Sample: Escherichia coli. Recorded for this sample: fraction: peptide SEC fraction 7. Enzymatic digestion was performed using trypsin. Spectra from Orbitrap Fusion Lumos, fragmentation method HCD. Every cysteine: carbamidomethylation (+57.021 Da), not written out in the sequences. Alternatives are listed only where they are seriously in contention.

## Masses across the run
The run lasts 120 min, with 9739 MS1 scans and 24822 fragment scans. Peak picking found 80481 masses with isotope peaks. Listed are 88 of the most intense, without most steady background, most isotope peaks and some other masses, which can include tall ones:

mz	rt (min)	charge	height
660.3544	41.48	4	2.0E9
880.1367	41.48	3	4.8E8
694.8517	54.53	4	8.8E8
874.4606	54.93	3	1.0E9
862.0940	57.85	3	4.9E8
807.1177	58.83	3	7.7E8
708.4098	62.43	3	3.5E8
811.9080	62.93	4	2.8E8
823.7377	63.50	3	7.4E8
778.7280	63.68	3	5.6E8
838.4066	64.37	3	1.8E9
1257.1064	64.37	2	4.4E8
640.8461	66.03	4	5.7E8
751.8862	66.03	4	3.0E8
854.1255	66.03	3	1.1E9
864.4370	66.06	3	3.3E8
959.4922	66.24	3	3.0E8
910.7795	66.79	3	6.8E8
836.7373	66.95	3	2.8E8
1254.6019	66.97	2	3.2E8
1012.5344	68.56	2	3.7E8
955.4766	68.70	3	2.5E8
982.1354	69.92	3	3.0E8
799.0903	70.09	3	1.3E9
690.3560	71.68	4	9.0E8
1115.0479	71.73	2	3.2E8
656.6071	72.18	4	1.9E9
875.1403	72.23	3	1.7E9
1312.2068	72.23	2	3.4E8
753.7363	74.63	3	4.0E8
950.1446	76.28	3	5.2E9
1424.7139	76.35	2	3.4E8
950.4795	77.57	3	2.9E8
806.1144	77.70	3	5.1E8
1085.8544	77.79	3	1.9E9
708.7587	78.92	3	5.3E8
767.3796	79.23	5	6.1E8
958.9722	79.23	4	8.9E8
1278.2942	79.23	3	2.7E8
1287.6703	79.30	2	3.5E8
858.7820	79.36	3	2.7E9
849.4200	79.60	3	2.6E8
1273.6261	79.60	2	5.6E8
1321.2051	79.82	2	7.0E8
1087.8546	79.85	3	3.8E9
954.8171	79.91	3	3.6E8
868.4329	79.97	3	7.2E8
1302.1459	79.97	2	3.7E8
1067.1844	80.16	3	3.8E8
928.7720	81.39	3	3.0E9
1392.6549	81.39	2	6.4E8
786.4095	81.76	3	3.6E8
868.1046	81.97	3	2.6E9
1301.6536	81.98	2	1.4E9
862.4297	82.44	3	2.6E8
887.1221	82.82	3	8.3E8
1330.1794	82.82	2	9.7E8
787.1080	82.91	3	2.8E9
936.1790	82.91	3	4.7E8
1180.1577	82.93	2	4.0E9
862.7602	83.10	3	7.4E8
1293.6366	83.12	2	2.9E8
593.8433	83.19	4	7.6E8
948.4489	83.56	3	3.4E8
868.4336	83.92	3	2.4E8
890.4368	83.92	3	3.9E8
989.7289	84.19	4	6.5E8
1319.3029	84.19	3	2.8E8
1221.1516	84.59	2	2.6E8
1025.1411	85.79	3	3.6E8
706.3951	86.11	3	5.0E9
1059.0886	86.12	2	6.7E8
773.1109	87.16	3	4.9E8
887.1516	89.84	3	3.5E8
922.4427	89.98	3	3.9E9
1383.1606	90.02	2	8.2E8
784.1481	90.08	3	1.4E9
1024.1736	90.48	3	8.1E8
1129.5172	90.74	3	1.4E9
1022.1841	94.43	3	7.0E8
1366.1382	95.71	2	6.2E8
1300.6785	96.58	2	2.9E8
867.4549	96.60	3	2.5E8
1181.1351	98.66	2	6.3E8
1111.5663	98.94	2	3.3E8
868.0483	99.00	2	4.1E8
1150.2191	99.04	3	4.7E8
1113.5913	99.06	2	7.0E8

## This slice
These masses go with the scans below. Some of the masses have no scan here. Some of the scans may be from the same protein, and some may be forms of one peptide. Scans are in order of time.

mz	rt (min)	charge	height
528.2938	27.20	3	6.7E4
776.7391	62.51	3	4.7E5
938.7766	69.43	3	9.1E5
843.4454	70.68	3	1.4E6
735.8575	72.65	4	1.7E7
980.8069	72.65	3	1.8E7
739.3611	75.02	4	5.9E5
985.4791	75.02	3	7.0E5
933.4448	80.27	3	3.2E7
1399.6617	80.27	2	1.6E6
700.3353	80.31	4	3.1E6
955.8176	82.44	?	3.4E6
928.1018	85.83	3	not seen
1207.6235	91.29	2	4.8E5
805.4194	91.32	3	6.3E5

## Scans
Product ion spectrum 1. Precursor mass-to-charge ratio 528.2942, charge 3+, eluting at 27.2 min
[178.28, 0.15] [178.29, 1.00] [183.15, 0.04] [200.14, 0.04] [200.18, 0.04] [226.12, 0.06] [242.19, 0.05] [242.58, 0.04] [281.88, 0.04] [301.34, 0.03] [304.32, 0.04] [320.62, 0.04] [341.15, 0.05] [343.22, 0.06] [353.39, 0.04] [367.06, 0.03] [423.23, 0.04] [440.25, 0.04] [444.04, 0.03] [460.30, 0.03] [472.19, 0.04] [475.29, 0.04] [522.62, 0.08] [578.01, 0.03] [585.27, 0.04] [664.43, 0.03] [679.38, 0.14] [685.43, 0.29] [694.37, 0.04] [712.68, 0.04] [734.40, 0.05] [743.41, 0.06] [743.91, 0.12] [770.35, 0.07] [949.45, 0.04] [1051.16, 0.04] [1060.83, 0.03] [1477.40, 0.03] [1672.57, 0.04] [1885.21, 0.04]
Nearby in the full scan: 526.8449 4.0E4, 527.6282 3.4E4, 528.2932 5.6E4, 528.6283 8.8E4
Matched peaks: {"226.12": "b2", "341.15": "b3", "343.22": "y7 2+", "440.25": "internal PISAA", "472.19": "b4", "475.29": "y5", "522.62": "prec-NH3 3+", "585.27": "b5", "679.38": "y13 2+", "685.43": "y7", "734.40": "y14-H2O 2+", "743.41": "y14 2+", "770.35": "b7"}
Peptide call: PQDMINAKPISAAVK (99%)
Source protein: DNA-directed RNA polymerase subunit beta (rpoB, P0A8V4)

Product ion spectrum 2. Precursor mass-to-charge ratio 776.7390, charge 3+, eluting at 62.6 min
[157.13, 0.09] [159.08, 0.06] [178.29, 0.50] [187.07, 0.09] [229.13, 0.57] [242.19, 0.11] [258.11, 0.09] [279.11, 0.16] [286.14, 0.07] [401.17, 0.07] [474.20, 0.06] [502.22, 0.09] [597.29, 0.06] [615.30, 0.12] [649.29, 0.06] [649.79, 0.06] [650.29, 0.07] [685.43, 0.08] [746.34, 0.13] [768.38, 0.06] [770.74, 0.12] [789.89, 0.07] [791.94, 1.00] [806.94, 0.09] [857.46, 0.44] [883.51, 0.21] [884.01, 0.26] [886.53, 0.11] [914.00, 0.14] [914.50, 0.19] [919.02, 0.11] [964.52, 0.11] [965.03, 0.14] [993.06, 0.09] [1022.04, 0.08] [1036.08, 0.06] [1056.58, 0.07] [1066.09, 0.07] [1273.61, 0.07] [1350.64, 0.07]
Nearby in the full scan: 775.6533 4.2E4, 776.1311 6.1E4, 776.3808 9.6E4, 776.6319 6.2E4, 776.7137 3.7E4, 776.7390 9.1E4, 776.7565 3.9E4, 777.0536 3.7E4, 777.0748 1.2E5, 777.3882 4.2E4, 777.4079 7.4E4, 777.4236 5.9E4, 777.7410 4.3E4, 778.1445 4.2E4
Matched peaks: {"159.08": "internal SA", "286.14": "b3", "401.17": "b4", "474.20": "internal DMIN", "502.22": "b5", "597.29": "b6-H2O", "615.30": "b6", "685.43": "y7", "746.34": "b7", "770.74": "prec-H2O 3+", "791.94": "y15 2+", "857.46": "y16 2+", "914.00": "y17 2+", "914.50": "y17 2+ isotope", "964.52": "y18 2+", "965.03": "y18 2+ isotope", "1022.04": "y19 2+"}
Peptide call: GDLDTLMPQDMINAKPISAAVK (90%)
Source protein: DNA-directed RNA polymerase subunit beta (rpoB, P0A8V4)

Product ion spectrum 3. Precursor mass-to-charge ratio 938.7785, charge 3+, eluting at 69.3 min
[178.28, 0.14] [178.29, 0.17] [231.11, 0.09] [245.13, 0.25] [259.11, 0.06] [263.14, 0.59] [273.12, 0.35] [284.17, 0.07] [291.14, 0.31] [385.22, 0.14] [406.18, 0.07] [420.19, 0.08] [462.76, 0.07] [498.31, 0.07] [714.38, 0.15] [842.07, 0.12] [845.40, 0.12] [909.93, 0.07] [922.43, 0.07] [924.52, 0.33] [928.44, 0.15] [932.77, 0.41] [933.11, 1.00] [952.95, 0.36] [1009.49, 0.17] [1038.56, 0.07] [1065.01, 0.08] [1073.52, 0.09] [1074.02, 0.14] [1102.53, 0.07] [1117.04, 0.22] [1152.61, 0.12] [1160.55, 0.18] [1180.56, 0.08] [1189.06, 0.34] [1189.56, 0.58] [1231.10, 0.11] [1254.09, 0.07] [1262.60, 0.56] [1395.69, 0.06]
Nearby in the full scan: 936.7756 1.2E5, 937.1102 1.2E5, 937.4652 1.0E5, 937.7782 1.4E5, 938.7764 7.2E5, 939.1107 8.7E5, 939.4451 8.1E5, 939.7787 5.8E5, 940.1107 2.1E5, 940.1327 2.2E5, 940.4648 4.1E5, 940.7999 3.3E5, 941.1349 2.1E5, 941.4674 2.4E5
Matched peaks: {"263.14": "a2", "273.12": "b2-H2O", "284.17": "y2", "291.14": "b2", "385.22": "y3", "420.19": "b3-H2O", "462.76": "y8 2+", "498.31": "y4", "714.38": "y6", "842.07": "y22 3+", "845.40": "y14 2+", "924.52": "y8", "932.77": "prec-H2O 3+", "933.11": "prec-NH3 3+", "952.95": "y16 2+", "1009.49": "y17 2+", "1038.56": "y9", "1065.01": "y18-NH3 2+", "1073.52": "y18 2+", "1074.02": "y18 2+ isotope", "1117.04": "y19 2+", "1152.61": "y10", "1160.55": "y20 2+", "1180.56": "y21-NH3 2+", "1189.06": "y21 2+", "1189.56": "y21 2+ isotope", "1254.09": "y22-NH3 2+", "1262.60": "y22 2+", "1395.69": "y12"}
Peptide call: E[Methyl]FFGSSQLSQFM[Oxidation]DQNNPLSEITHK (90%)
Source protein: DNA-directed RNA polymerase subunit beta (rpoB, P0A8V4)

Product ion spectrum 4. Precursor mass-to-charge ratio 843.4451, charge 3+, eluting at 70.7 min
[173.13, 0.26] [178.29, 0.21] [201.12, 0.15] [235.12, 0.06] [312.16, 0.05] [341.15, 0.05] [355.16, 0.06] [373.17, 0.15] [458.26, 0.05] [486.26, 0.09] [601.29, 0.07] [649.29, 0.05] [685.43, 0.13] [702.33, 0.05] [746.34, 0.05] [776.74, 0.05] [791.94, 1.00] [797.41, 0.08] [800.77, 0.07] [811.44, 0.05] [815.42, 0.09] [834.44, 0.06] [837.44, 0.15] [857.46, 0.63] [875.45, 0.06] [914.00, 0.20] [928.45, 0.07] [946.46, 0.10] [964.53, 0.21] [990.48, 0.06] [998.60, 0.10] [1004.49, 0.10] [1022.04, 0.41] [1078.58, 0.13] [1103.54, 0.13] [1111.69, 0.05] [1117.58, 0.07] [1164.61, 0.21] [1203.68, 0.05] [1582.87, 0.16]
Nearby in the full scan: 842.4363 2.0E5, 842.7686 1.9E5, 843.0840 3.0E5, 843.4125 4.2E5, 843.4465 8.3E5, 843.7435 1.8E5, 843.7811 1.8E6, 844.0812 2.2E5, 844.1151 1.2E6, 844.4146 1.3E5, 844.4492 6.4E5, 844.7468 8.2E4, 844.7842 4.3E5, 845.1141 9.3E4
Relative to scan 2, this peptide measures about 200.12 Da heavier. The peaks in common include scan 2's y7, y15 2+, y16 2+, y17 2+, y18 2+ and y19 2+. Moved by the same mass: that scan's b3 to 486.26 (b5 here), b4 to 601.29 (b6 here), b5 to 702.33 (b7 here), b6 to 815.42 (b8 here), b7 to 946.46 (b9 here).
Matched peaks: {"173.13": "a2", "201.12": "b2", "341.15": "internal PQD", "355.16": "b4-H2O", "373.17": "b4", "458.26": "y5-NH3", "486.26": "b5", "601.29": "b6", "685.43": "y7", "702.33": "b7", "776.74": "y22 3+", "791.94": "y15 2+", "797.41": "b8-H2O", "815.42": "b8", "837.44": "prec-H2O 3+", "857.46": "y16 2+", "914.00": "y17 2+", "928.45": "b9-H2O", "946.46": "b9", "964.53": "y18 2+", "998.60": "y10", "1022.04": "y19 2+", "1078.58": "y20 2+", "1111.69": "y11", "1164.61": "y22 2+", "1582.87": "y15"}
Peptide call: SLGDLDTLMPQDMINAKPISAAVK (90%)
Source protein: DNA-directed RNA polymerase subunit beta (rpoB, P0A8V4)

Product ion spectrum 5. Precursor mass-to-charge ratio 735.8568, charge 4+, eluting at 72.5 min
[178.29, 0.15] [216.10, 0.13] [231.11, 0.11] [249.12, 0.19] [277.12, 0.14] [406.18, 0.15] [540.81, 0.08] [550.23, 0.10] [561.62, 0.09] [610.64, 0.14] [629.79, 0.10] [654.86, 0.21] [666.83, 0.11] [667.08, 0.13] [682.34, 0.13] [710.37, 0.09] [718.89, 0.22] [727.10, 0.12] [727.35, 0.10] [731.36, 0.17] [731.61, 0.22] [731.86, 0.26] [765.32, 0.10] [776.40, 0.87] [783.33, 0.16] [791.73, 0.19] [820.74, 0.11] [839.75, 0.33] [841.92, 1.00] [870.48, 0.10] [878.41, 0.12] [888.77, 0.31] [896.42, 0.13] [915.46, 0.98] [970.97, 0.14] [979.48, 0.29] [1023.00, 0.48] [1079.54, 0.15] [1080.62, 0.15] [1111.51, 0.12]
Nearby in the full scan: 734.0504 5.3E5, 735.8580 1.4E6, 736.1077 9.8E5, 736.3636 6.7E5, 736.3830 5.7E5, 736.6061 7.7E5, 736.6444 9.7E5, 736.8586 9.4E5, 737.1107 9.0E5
Matched peaks: {"216.10": "internal SQ", "249.12": "a2", "277.12": "b2", "406.18": "b3-H2O", "540.81": "y9 2+", "550.23": "b5-H2O", "561.62": "y14 3+", "610.64": "y15 3+", "654.86": "y11 2+", "666.83": "y23 4+", "667.08": "y23 4+ isotope", "682.34": "y17 3+", "710.37": "y12-NH3 2+", "718.89": "y12 2+", "731.36": "prec-H2O 4+", "731.61": "prec-NH3 4+", "731.86": "prec-NH3 4+ isotope", "765.32": "b7-H2O", "776.40": "y13 2+", "783.33": "b7", "791.73": "y20 3+", "820.74": "y21 3+", "839.75": "y22 3+", "841.92": "y14 2+", "870.48": "y7", "878.41": "b8-H2O", "888.77": "y23 3+", "896.42": "b8", "915.46": "y15 2+", "970.97": "y16-NH3 2+", "979.48": "y16 2+", "1023.00": "y17 2+", "1079.54": "y18 2+", "1080.62": "y9", "1111.51": "b10"}
Peptide call: EFFGSSQLSQFMDQNNPLSEITHKR (99%)
Source protein: DNA-directed RNA polymerase subunit beta (rpoB, P0A8V4)

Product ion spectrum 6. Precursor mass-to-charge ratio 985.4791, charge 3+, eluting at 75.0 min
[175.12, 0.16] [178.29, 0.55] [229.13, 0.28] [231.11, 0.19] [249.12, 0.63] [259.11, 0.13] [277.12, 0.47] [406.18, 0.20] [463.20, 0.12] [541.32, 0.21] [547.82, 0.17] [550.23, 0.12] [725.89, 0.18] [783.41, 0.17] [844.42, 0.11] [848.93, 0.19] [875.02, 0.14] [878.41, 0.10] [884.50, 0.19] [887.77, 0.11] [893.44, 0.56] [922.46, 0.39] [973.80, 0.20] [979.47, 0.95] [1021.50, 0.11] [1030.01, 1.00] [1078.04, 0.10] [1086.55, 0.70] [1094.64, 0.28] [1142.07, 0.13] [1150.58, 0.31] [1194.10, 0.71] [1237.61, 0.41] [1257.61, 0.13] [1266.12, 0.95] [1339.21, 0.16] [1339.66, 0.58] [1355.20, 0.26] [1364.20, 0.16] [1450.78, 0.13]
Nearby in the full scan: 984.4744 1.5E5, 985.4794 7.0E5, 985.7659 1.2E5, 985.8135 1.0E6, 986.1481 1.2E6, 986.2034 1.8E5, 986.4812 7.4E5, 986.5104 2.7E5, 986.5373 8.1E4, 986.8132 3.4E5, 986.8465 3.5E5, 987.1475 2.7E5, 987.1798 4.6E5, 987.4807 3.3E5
Compared with scan 5, this peptide measures about 14.02 Da heavier. The peaks in common include that scan's b2. Shifted by that mass, divided by the ion's charge: scan 5's y7 to 884.50, y9 to 1094.64, y9 2+ to 547.82, y12 2+ to 725.89, y13 2+ to 783.41.
Matched peaks: {"175.12": "y1", "249.12": "a2", "259.11": "b2-H2O", "277.12": "b2", "406.18": "b3-H2O", "463.20": "b4-H2O", "541.32": "y4", "547.82": "y9 2+", "550.23": "b5-H2O", "725.89": "y12 2+", "783.41": "y13 2+", "844.42": "y22 3+", "848.93": "y14 2+", "878.41": "b8-H2O", "884.50": "y7", "893.44": "y23 3+", "922.46": "y15 2+", "979.47": "prec-H2O 3+", "1021.50": "y17-NH3 2+", "1030.01": "y17 2+", "1078.04": "y18-NH3 2+", "1086.55": "y18 2+", "1094.64": "y9", "1142.07": "y19-NH3 2+", "1150.58": "y19 2+", "1194.10": "y20 2+", "1237.61": "y21 2+", "1257.61": "y22-NH3 2+", "1266.12": "y22 2+", "1339.66": "y23 2+", "1450.78": "y12"}
Peptide call: EFFGSSQLSQFMDQNNPLSE[Methyl]ITHKR (85%)
Source protein: DNA-directed RNA polymerase subunit beta (rpoB, P0A8V4)

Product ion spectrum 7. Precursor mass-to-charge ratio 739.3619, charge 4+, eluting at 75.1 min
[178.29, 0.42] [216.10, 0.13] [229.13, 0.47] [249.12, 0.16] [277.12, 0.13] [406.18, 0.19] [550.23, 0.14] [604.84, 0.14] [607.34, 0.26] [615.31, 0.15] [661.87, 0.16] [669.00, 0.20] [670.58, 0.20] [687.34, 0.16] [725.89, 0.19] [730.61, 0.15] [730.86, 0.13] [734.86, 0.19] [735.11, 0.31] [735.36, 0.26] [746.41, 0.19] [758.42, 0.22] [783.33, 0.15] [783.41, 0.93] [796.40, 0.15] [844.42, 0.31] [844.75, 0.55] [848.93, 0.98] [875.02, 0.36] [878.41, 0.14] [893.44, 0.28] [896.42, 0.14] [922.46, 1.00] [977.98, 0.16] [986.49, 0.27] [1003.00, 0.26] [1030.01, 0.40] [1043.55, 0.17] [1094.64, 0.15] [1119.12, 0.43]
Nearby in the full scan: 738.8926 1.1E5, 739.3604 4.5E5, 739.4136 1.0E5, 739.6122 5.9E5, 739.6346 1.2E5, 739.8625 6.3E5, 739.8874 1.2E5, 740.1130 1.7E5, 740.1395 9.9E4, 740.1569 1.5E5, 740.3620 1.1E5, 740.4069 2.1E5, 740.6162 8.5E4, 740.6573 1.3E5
Same neutral mass as scan 6, in a different charge state and at about the same time. The peaks in common include that scan's y9, y12 2+, y13 2+, y14 2+, y15 2+, y17 2+, y22 3+ and y23 3+.
Matched peaks: {"216.10": "internal SQ", "249.12": "a2", "277.12": "b2", "406.18": "b3-H2O", "550.23": "b5-H2O", "604.84": "y10 2+", "615.31": "y15 3+", "661.87": "y11 2+", "725.89": "y12 2+", "734.86": "prec-H2O 4+", "735.11": "prec-NH3 4+", "735.36": "prec-NH3 4+ isotope", "783.33": "b7", "783.41": "y13 2+", "796.40": "y20 3+", "844.42": "y22 3+", "844.75": "y22 3+ isotope", "848.93": "y14 2+", "878.41": "b8-H2O", "893.44": "y23 3+", "896.42": "b8", "922.46": "y15 2+", "977.98": "y16-NH3 2+", "986.49": "y16 2+", "1030.01": "y17 2+", "1094.64": "y9"}
Peptide call: EFFGSSQLSQFMDQNNPLSE[Methyl]ITHKR (70%) / EFFGSSQLSQFMDQNNPLSEITHK[Methyl]R (10%)
Source protein: DNA-directed RNA polymerase subunit beta (rpoB, P0A8V4), if the peptide is right

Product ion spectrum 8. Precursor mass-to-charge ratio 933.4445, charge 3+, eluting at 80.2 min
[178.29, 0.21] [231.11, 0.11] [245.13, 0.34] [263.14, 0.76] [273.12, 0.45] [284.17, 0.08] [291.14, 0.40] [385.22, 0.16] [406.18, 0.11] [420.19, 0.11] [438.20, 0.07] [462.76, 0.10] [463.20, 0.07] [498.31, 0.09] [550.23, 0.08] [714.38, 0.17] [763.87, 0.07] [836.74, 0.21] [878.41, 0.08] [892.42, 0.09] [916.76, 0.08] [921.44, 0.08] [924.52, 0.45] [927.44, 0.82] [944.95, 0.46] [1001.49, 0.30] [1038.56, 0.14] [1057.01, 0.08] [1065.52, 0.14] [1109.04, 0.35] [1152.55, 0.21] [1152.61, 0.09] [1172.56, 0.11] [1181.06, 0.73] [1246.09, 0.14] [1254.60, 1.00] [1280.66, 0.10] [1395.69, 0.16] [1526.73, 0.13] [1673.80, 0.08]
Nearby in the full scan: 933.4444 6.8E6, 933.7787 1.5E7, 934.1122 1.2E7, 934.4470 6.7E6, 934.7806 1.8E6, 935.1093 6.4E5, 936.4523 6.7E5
Compared with scan 3, the neutral mass is about 16.00 Da lighter. The peaks in common include that scan's y3, y4, y6, y8, y8 2+, y9, y10 and y12. Moved by the same mass, divided by the ion's charge: scan 3's y16 2+ to 944.95, y17 2+ to 1001.49, y18 2+ to 1065.52, y19 2+ to 1109.04, y20 2+ to 1152.55.
Matched peaks: {"263.14": "a2", "273.12": "b2-H2O", "284.17": "y2", "291.14": "b2", "385.22": "y3", "420.19": "b3-H2O", "438.20": "b3", "462.76": "y8 2+", "498.31": "y4", "714.38": "y6", "763.87": "y13 2+", "836.74": "y22 3+", "892.42": "b8-H2O", "924.52": "y8", "927.44": "prec-H2O 3+", "944.95": "y16 2+", "1001.49": "y17 2+", "1038.56": "y9", "1057.01": "y18-NH3 2+", "1065.52": "y18 2+", "1109.04": "y19 2+", "1152.55": "y20 2+", "1152.61": "y10", "1172.56": "y21-NH3 2+", "1181.06": "y21 2+", "1246.09": "y22-NH3 2+", "1254.60": "y22 2+", "1280.66": "y11", "1395.69": "y12", "1526.73": "y13", "1673.80": "y14"}
Peptide call: E[Methyl]FFGSSQLSQFMDQNNPLSEITHK (90%)
Source protein: DNA-directed RNA polymerase subunit beta (rpoB, P0A8V4)

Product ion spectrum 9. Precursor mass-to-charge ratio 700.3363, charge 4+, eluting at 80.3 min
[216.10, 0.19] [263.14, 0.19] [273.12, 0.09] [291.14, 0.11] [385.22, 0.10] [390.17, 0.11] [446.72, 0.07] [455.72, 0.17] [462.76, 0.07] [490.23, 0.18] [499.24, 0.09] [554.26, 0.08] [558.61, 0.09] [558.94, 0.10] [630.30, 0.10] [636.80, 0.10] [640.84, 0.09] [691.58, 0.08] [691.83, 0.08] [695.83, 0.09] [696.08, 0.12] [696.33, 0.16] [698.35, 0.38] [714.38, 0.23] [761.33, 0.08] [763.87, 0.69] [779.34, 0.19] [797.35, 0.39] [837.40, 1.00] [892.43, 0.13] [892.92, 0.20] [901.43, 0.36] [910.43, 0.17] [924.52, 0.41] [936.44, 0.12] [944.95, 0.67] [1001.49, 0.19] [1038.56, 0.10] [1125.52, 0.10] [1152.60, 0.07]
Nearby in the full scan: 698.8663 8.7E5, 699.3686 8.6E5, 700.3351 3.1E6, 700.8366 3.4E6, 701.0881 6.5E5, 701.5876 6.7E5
Same neutral mass as scan 8, in a different charge state and at about the same time. The peaks in common include scan 8's y6, y8, y8 2+, y9, y10, y13 2+, y16 2+ and y17 2+.
Matched peaks: {"216.10": "internal SQ", "263.14": "a2", "273.12": "b2-H2O", "291.14": "b2", "385.22": "y3", "462.76": "y8 2+", "558.61": "y14 3+", "558.94": "y14 3+ isotope", "630.30": "y16 3+", "640.84": "y11 2+", "695.83": "prec-H2O 4+", "696.08": "prec-NH3 4+", "696.33": "prec-NH3 4+ isotope", "698.35": "y12 2+", "714.38": "y6", "763.87": "y13 2+", "779.34": "b7-H2O", "797.35": "b7", "837.40": "y14 2+", "892.43": "b8-H2O", "892.92": "y15-NH3 2+", "901.43": "y15 2+", "910.43": "b8", "924.52": "y8", "936.44": "y16-NH3 2+", "944.95": "y16 2+", "1001.49": "y17 2+", "1038.56": "y9", "1125.52": "b10", "1152.60": "y10"}
Peptide call: E[Methyl]FFGSSQLSQFMDQNNPLSEITHK (85%)
Source protein: DNA-directed RNA polymerase subunit beta (rpoB, P0A8V4)

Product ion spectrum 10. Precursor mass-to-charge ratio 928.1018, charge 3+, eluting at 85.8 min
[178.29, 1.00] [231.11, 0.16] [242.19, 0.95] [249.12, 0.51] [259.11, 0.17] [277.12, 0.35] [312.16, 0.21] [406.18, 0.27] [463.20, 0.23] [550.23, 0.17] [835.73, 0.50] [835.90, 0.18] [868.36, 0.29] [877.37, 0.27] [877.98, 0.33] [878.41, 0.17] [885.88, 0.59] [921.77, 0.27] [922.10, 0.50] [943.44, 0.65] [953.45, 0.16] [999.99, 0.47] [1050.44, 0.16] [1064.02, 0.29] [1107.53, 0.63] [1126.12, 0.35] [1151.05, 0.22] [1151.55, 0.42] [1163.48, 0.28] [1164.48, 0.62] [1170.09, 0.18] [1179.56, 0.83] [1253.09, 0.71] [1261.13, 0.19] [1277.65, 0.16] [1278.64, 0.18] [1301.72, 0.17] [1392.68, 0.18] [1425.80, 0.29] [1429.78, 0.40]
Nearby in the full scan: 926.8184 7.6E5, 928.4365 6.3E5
Matched peaks: {"249.12": "a2", "259.11": "b2-H2O", "277.12": "b2", "406.18": "b3-H2O", "463.20": "b4-H2O", "550.23": "b5-H2O", "878.41": "b8-H2O", "922.10": "prec-H2O 3+", "1151.55": "y20 2+"}
Peptide call: EFFGSSQLSQFM[Oxidation]DQNNPLSEIT[Dehydrated]HK (5%) / EFFGSSQLSQFM[Oxidation]D[Dehydrated]QNNPLSEITHK (5%) / EFFGSSQLS[Dehydrated]QFM[Oxidation]DQNNPLSEITHK (5%) / EFFGSSQLSQFM[Oxidation]DQNNPLS[Dehydrated]EITHK (5%)
Source protein: DNA-directed RNA polymerase subunit beta (rpoB, P0A8V4), if the peptide is right

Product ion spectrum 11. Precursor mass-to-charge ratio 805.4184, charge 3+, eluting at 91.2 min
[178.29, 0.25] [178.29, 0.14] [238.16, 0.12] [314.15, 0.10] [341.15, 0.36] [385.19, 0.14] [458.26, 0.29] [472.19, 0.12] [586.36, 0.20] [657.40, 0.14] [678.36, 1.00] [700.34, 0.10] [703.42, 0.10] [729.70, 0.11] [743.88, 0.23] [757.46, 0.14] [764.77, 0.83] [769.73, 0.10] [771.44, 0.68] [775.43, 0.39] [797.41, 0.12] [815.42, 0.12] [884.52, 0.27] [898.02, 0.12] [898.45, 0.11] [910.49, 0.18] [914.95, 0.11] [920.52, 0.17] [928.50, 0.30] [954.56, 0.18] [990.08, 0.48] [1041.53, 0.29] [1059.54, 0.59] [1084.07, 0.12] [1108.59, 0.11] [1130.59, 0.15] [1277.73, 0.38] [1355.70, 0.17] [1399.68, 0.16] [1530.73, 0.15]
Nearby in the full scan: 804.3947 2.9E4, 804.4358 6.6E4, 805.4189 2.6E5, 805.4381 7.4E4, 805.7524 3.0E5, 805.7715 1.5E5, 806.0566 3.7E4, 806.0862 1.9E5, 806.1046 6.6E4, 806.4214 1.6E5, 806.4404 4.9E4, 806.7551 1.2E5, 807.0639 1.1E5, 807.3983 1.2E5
Matched peaks: {"341.15": "internal PQD", "458.26": "y5", "472.19": "internal MPQD", "586.36": "y6", "657.40": "y7", "678.36": "y13 2+", "743.88": "y14 2+", "771.44": "y8", "797.41": "b8-H2O", "815.42": "b8", "884.52": "y9", "910.49": "b9-H2O", "928.50": "b9", "1041.53": "b10-H2O", "1059.54": "b10", "1084.07": "b20 2+", "1130.59": "y11", "1355.70": "y13", "1399.68": "b13", "1530.73": "b14"}
Peptide call: LSLGDLDTLMPQDMINAKPISAA (99%)
Source protein: DNA-directed RNA polymerase subunit beta (rpoB, P0A8V4)

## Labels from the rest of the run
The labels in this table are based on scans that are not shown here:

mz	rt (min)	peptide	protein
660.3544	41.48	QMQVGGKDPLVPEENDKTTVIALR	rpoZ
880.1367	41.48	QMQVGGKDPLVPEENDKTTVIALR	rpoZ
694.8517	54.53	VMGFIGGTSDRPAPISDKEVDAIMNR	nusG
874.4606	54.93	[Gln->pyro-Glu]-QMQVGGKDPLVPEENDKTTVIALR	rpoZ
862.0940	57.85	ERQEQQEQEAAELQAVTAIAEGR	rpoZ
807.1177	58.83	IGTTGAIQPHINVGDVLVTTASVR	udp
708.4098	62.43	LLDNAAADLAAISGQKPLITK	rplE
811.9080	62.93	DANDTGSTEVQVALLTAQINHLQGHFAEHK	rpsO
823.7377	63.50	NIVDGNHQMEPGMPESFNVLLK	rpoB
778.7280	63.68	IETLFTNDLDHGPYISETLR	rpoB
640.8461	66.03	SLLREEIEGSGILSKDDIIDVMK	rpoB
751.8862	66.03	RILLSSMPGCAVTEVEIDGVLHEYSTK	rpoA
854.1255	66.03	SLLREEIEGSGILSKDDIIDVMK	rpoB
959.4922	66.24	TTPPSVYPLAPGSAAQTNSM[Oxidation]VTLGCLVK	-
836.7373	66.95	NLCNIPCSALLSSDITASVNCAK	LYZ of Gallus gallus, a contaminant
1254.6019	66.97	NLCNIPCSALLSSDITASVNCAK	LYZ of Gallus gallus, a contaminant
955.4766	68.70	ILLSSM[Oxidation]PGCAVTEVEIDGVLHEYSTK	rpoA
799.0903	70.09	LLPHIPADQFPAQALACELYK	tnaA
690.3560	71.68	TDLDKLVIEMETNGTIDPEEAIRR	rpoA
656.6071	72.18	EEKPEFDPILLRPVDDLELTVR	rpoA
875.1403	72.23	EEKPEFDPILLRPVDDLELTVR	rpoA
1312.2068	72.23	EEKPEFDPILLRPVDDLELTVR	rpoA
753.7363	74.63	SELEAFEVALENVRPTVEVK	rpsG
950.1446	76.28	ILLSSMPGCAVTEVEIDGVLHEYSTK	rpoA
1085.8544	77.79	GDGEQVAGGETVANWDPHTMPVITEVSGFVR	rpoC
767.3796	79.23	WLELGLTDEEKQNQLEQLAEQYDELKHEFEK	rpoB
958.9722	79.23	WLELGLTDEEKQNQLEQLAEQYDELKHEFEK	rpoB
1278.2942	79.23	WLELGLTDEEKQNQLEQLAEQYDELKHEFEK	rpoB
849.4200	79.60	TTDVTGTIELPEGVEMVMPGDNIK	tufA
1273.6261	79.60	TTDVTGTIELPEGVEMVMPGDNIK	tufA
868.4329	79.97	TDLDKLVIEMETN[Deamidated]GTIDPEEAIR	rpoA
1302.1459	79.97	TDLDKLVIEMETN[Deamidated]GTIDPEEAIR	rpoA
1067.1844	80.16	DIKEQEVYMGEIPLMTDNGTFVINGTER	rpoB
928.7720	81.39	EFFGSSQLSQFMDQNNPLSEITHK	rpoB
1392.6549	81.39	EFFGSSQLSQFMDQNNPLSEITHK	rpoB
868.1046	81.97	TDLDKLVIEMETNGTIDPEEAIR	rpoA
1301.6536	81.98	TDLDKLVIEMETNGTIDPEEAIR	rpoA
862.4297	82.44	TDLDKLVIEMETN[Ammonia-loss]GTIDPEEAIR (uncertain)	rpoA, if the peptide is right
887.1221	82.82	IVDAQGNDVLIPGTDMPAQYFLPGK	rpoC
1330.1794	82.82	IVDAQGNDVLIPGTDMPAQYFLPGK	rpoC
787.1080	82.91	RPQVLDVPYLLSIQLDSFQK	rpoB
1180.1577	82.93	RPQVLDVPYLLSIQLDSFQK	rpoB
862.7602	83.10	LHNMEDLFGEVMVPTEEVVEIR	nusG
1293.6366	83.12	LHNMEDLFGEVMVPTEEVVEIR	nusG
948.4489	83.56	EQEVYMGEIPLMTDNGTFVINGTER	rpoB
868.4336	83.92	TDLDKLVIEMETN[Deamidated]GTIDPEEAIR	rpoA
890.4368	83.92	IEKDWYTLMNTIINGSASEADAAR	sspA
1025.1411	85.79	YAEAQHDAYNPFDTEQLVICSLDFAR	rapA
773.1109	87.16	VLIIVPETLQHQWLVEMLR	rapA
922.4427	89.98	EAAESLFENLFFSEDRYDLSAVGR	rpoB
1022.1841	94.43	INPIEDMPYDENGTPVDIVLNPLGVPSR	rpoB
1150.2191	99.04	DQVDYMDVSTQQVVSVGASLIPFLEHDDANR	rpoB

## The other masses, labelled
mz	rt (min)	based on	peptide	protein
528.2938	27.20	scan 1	PQDMINAKPISAAVK	rpoB
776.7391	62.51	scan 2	GDLDTLMPQDMINAKPISAAVK	rpoB
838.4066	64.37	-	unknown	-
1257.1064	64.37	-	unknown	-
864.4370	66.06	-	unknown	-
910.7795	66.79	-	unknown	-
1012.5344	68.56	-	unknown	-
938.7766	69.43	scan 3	E[Methyl]FFGSSQLSQFM[Oxidation]DQNNPLSEITHK	rpoB
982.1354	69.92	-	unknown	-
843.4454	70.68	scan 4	SLGDLDTLMPQDMINAKPISAAVK	rpoB
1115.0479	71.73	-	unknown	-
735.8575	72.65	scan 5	EFFGSSQLSQFMDQNNPLSEITHKR	rpoB
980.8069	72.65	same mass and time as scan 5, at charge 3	EFFGSSQLSQFMDQNNPLSEITHKR	rpoB
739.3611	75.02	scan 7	EFFGSSQLSQFMDQNNPLSE[Methyl]ITHKR (uncertain)	rpoB, if the peptide is right
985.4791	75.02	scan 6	EFFGSSQLSQFMDQNNPLSE[Methyl]ITHKR	rpoB
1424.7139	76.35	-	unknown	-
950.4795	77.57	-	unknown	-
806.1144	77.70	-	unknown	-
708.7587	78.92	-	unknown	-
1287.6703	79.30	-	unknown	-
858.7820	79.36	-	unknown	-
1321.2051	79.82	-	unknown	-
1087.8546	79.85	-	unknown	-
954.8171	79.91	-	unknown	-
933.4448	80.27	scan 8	E[Methyl]FFGSSQLSQFMDQNNPLSEITHK	rpoB
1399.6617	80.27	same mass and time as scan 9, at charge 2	E[Methyl]FFGSSQLSQFMDQNNPLSEITHK	rpoB
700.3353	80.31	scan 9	E[Methyl]FFGSSQLSQFMDQNNPLSEITHK	rpoB
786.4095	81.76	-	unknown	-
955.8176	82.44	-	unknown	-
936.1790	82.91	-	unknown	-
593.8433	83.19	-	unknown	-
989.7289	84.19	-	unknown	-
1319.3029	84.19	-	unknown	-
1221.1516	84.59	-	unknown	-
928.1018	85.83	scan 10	EFFGSSQLSQFM[Oxidation]DQNNPLSEIT[Dehydrated]HK (only a guess)	rpoB, if the peptide is right
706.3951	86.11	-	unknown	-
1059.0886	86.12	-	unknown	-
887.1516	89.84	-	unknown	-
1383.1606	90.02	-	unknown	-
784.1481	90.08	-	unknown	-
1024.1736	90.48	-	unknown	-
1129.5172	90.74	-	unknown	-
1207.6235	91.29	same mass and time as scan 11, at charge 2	LSLGDLDTLMPQDMINAKPISAA	rpoB
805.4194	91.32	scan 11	LSLGDLDTLMPQDMINAKPISAA	rpoB
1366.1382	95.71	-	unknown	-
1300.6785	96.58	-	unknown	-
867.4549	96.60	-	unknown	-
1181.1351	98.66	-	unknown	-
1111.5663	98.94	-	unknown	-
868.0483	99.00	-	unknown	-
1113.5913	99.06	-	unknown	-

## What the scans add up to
- Scans 1, 2, 3, 4, 5, 6, 8, 9 and 11: 6 peptides of DNA-directed RNA polymerase subunit beta (rpoB, P0A8V4). These scans cover residues 479-528 of its 1342 residues. Scans 7 and 10 may belong here too.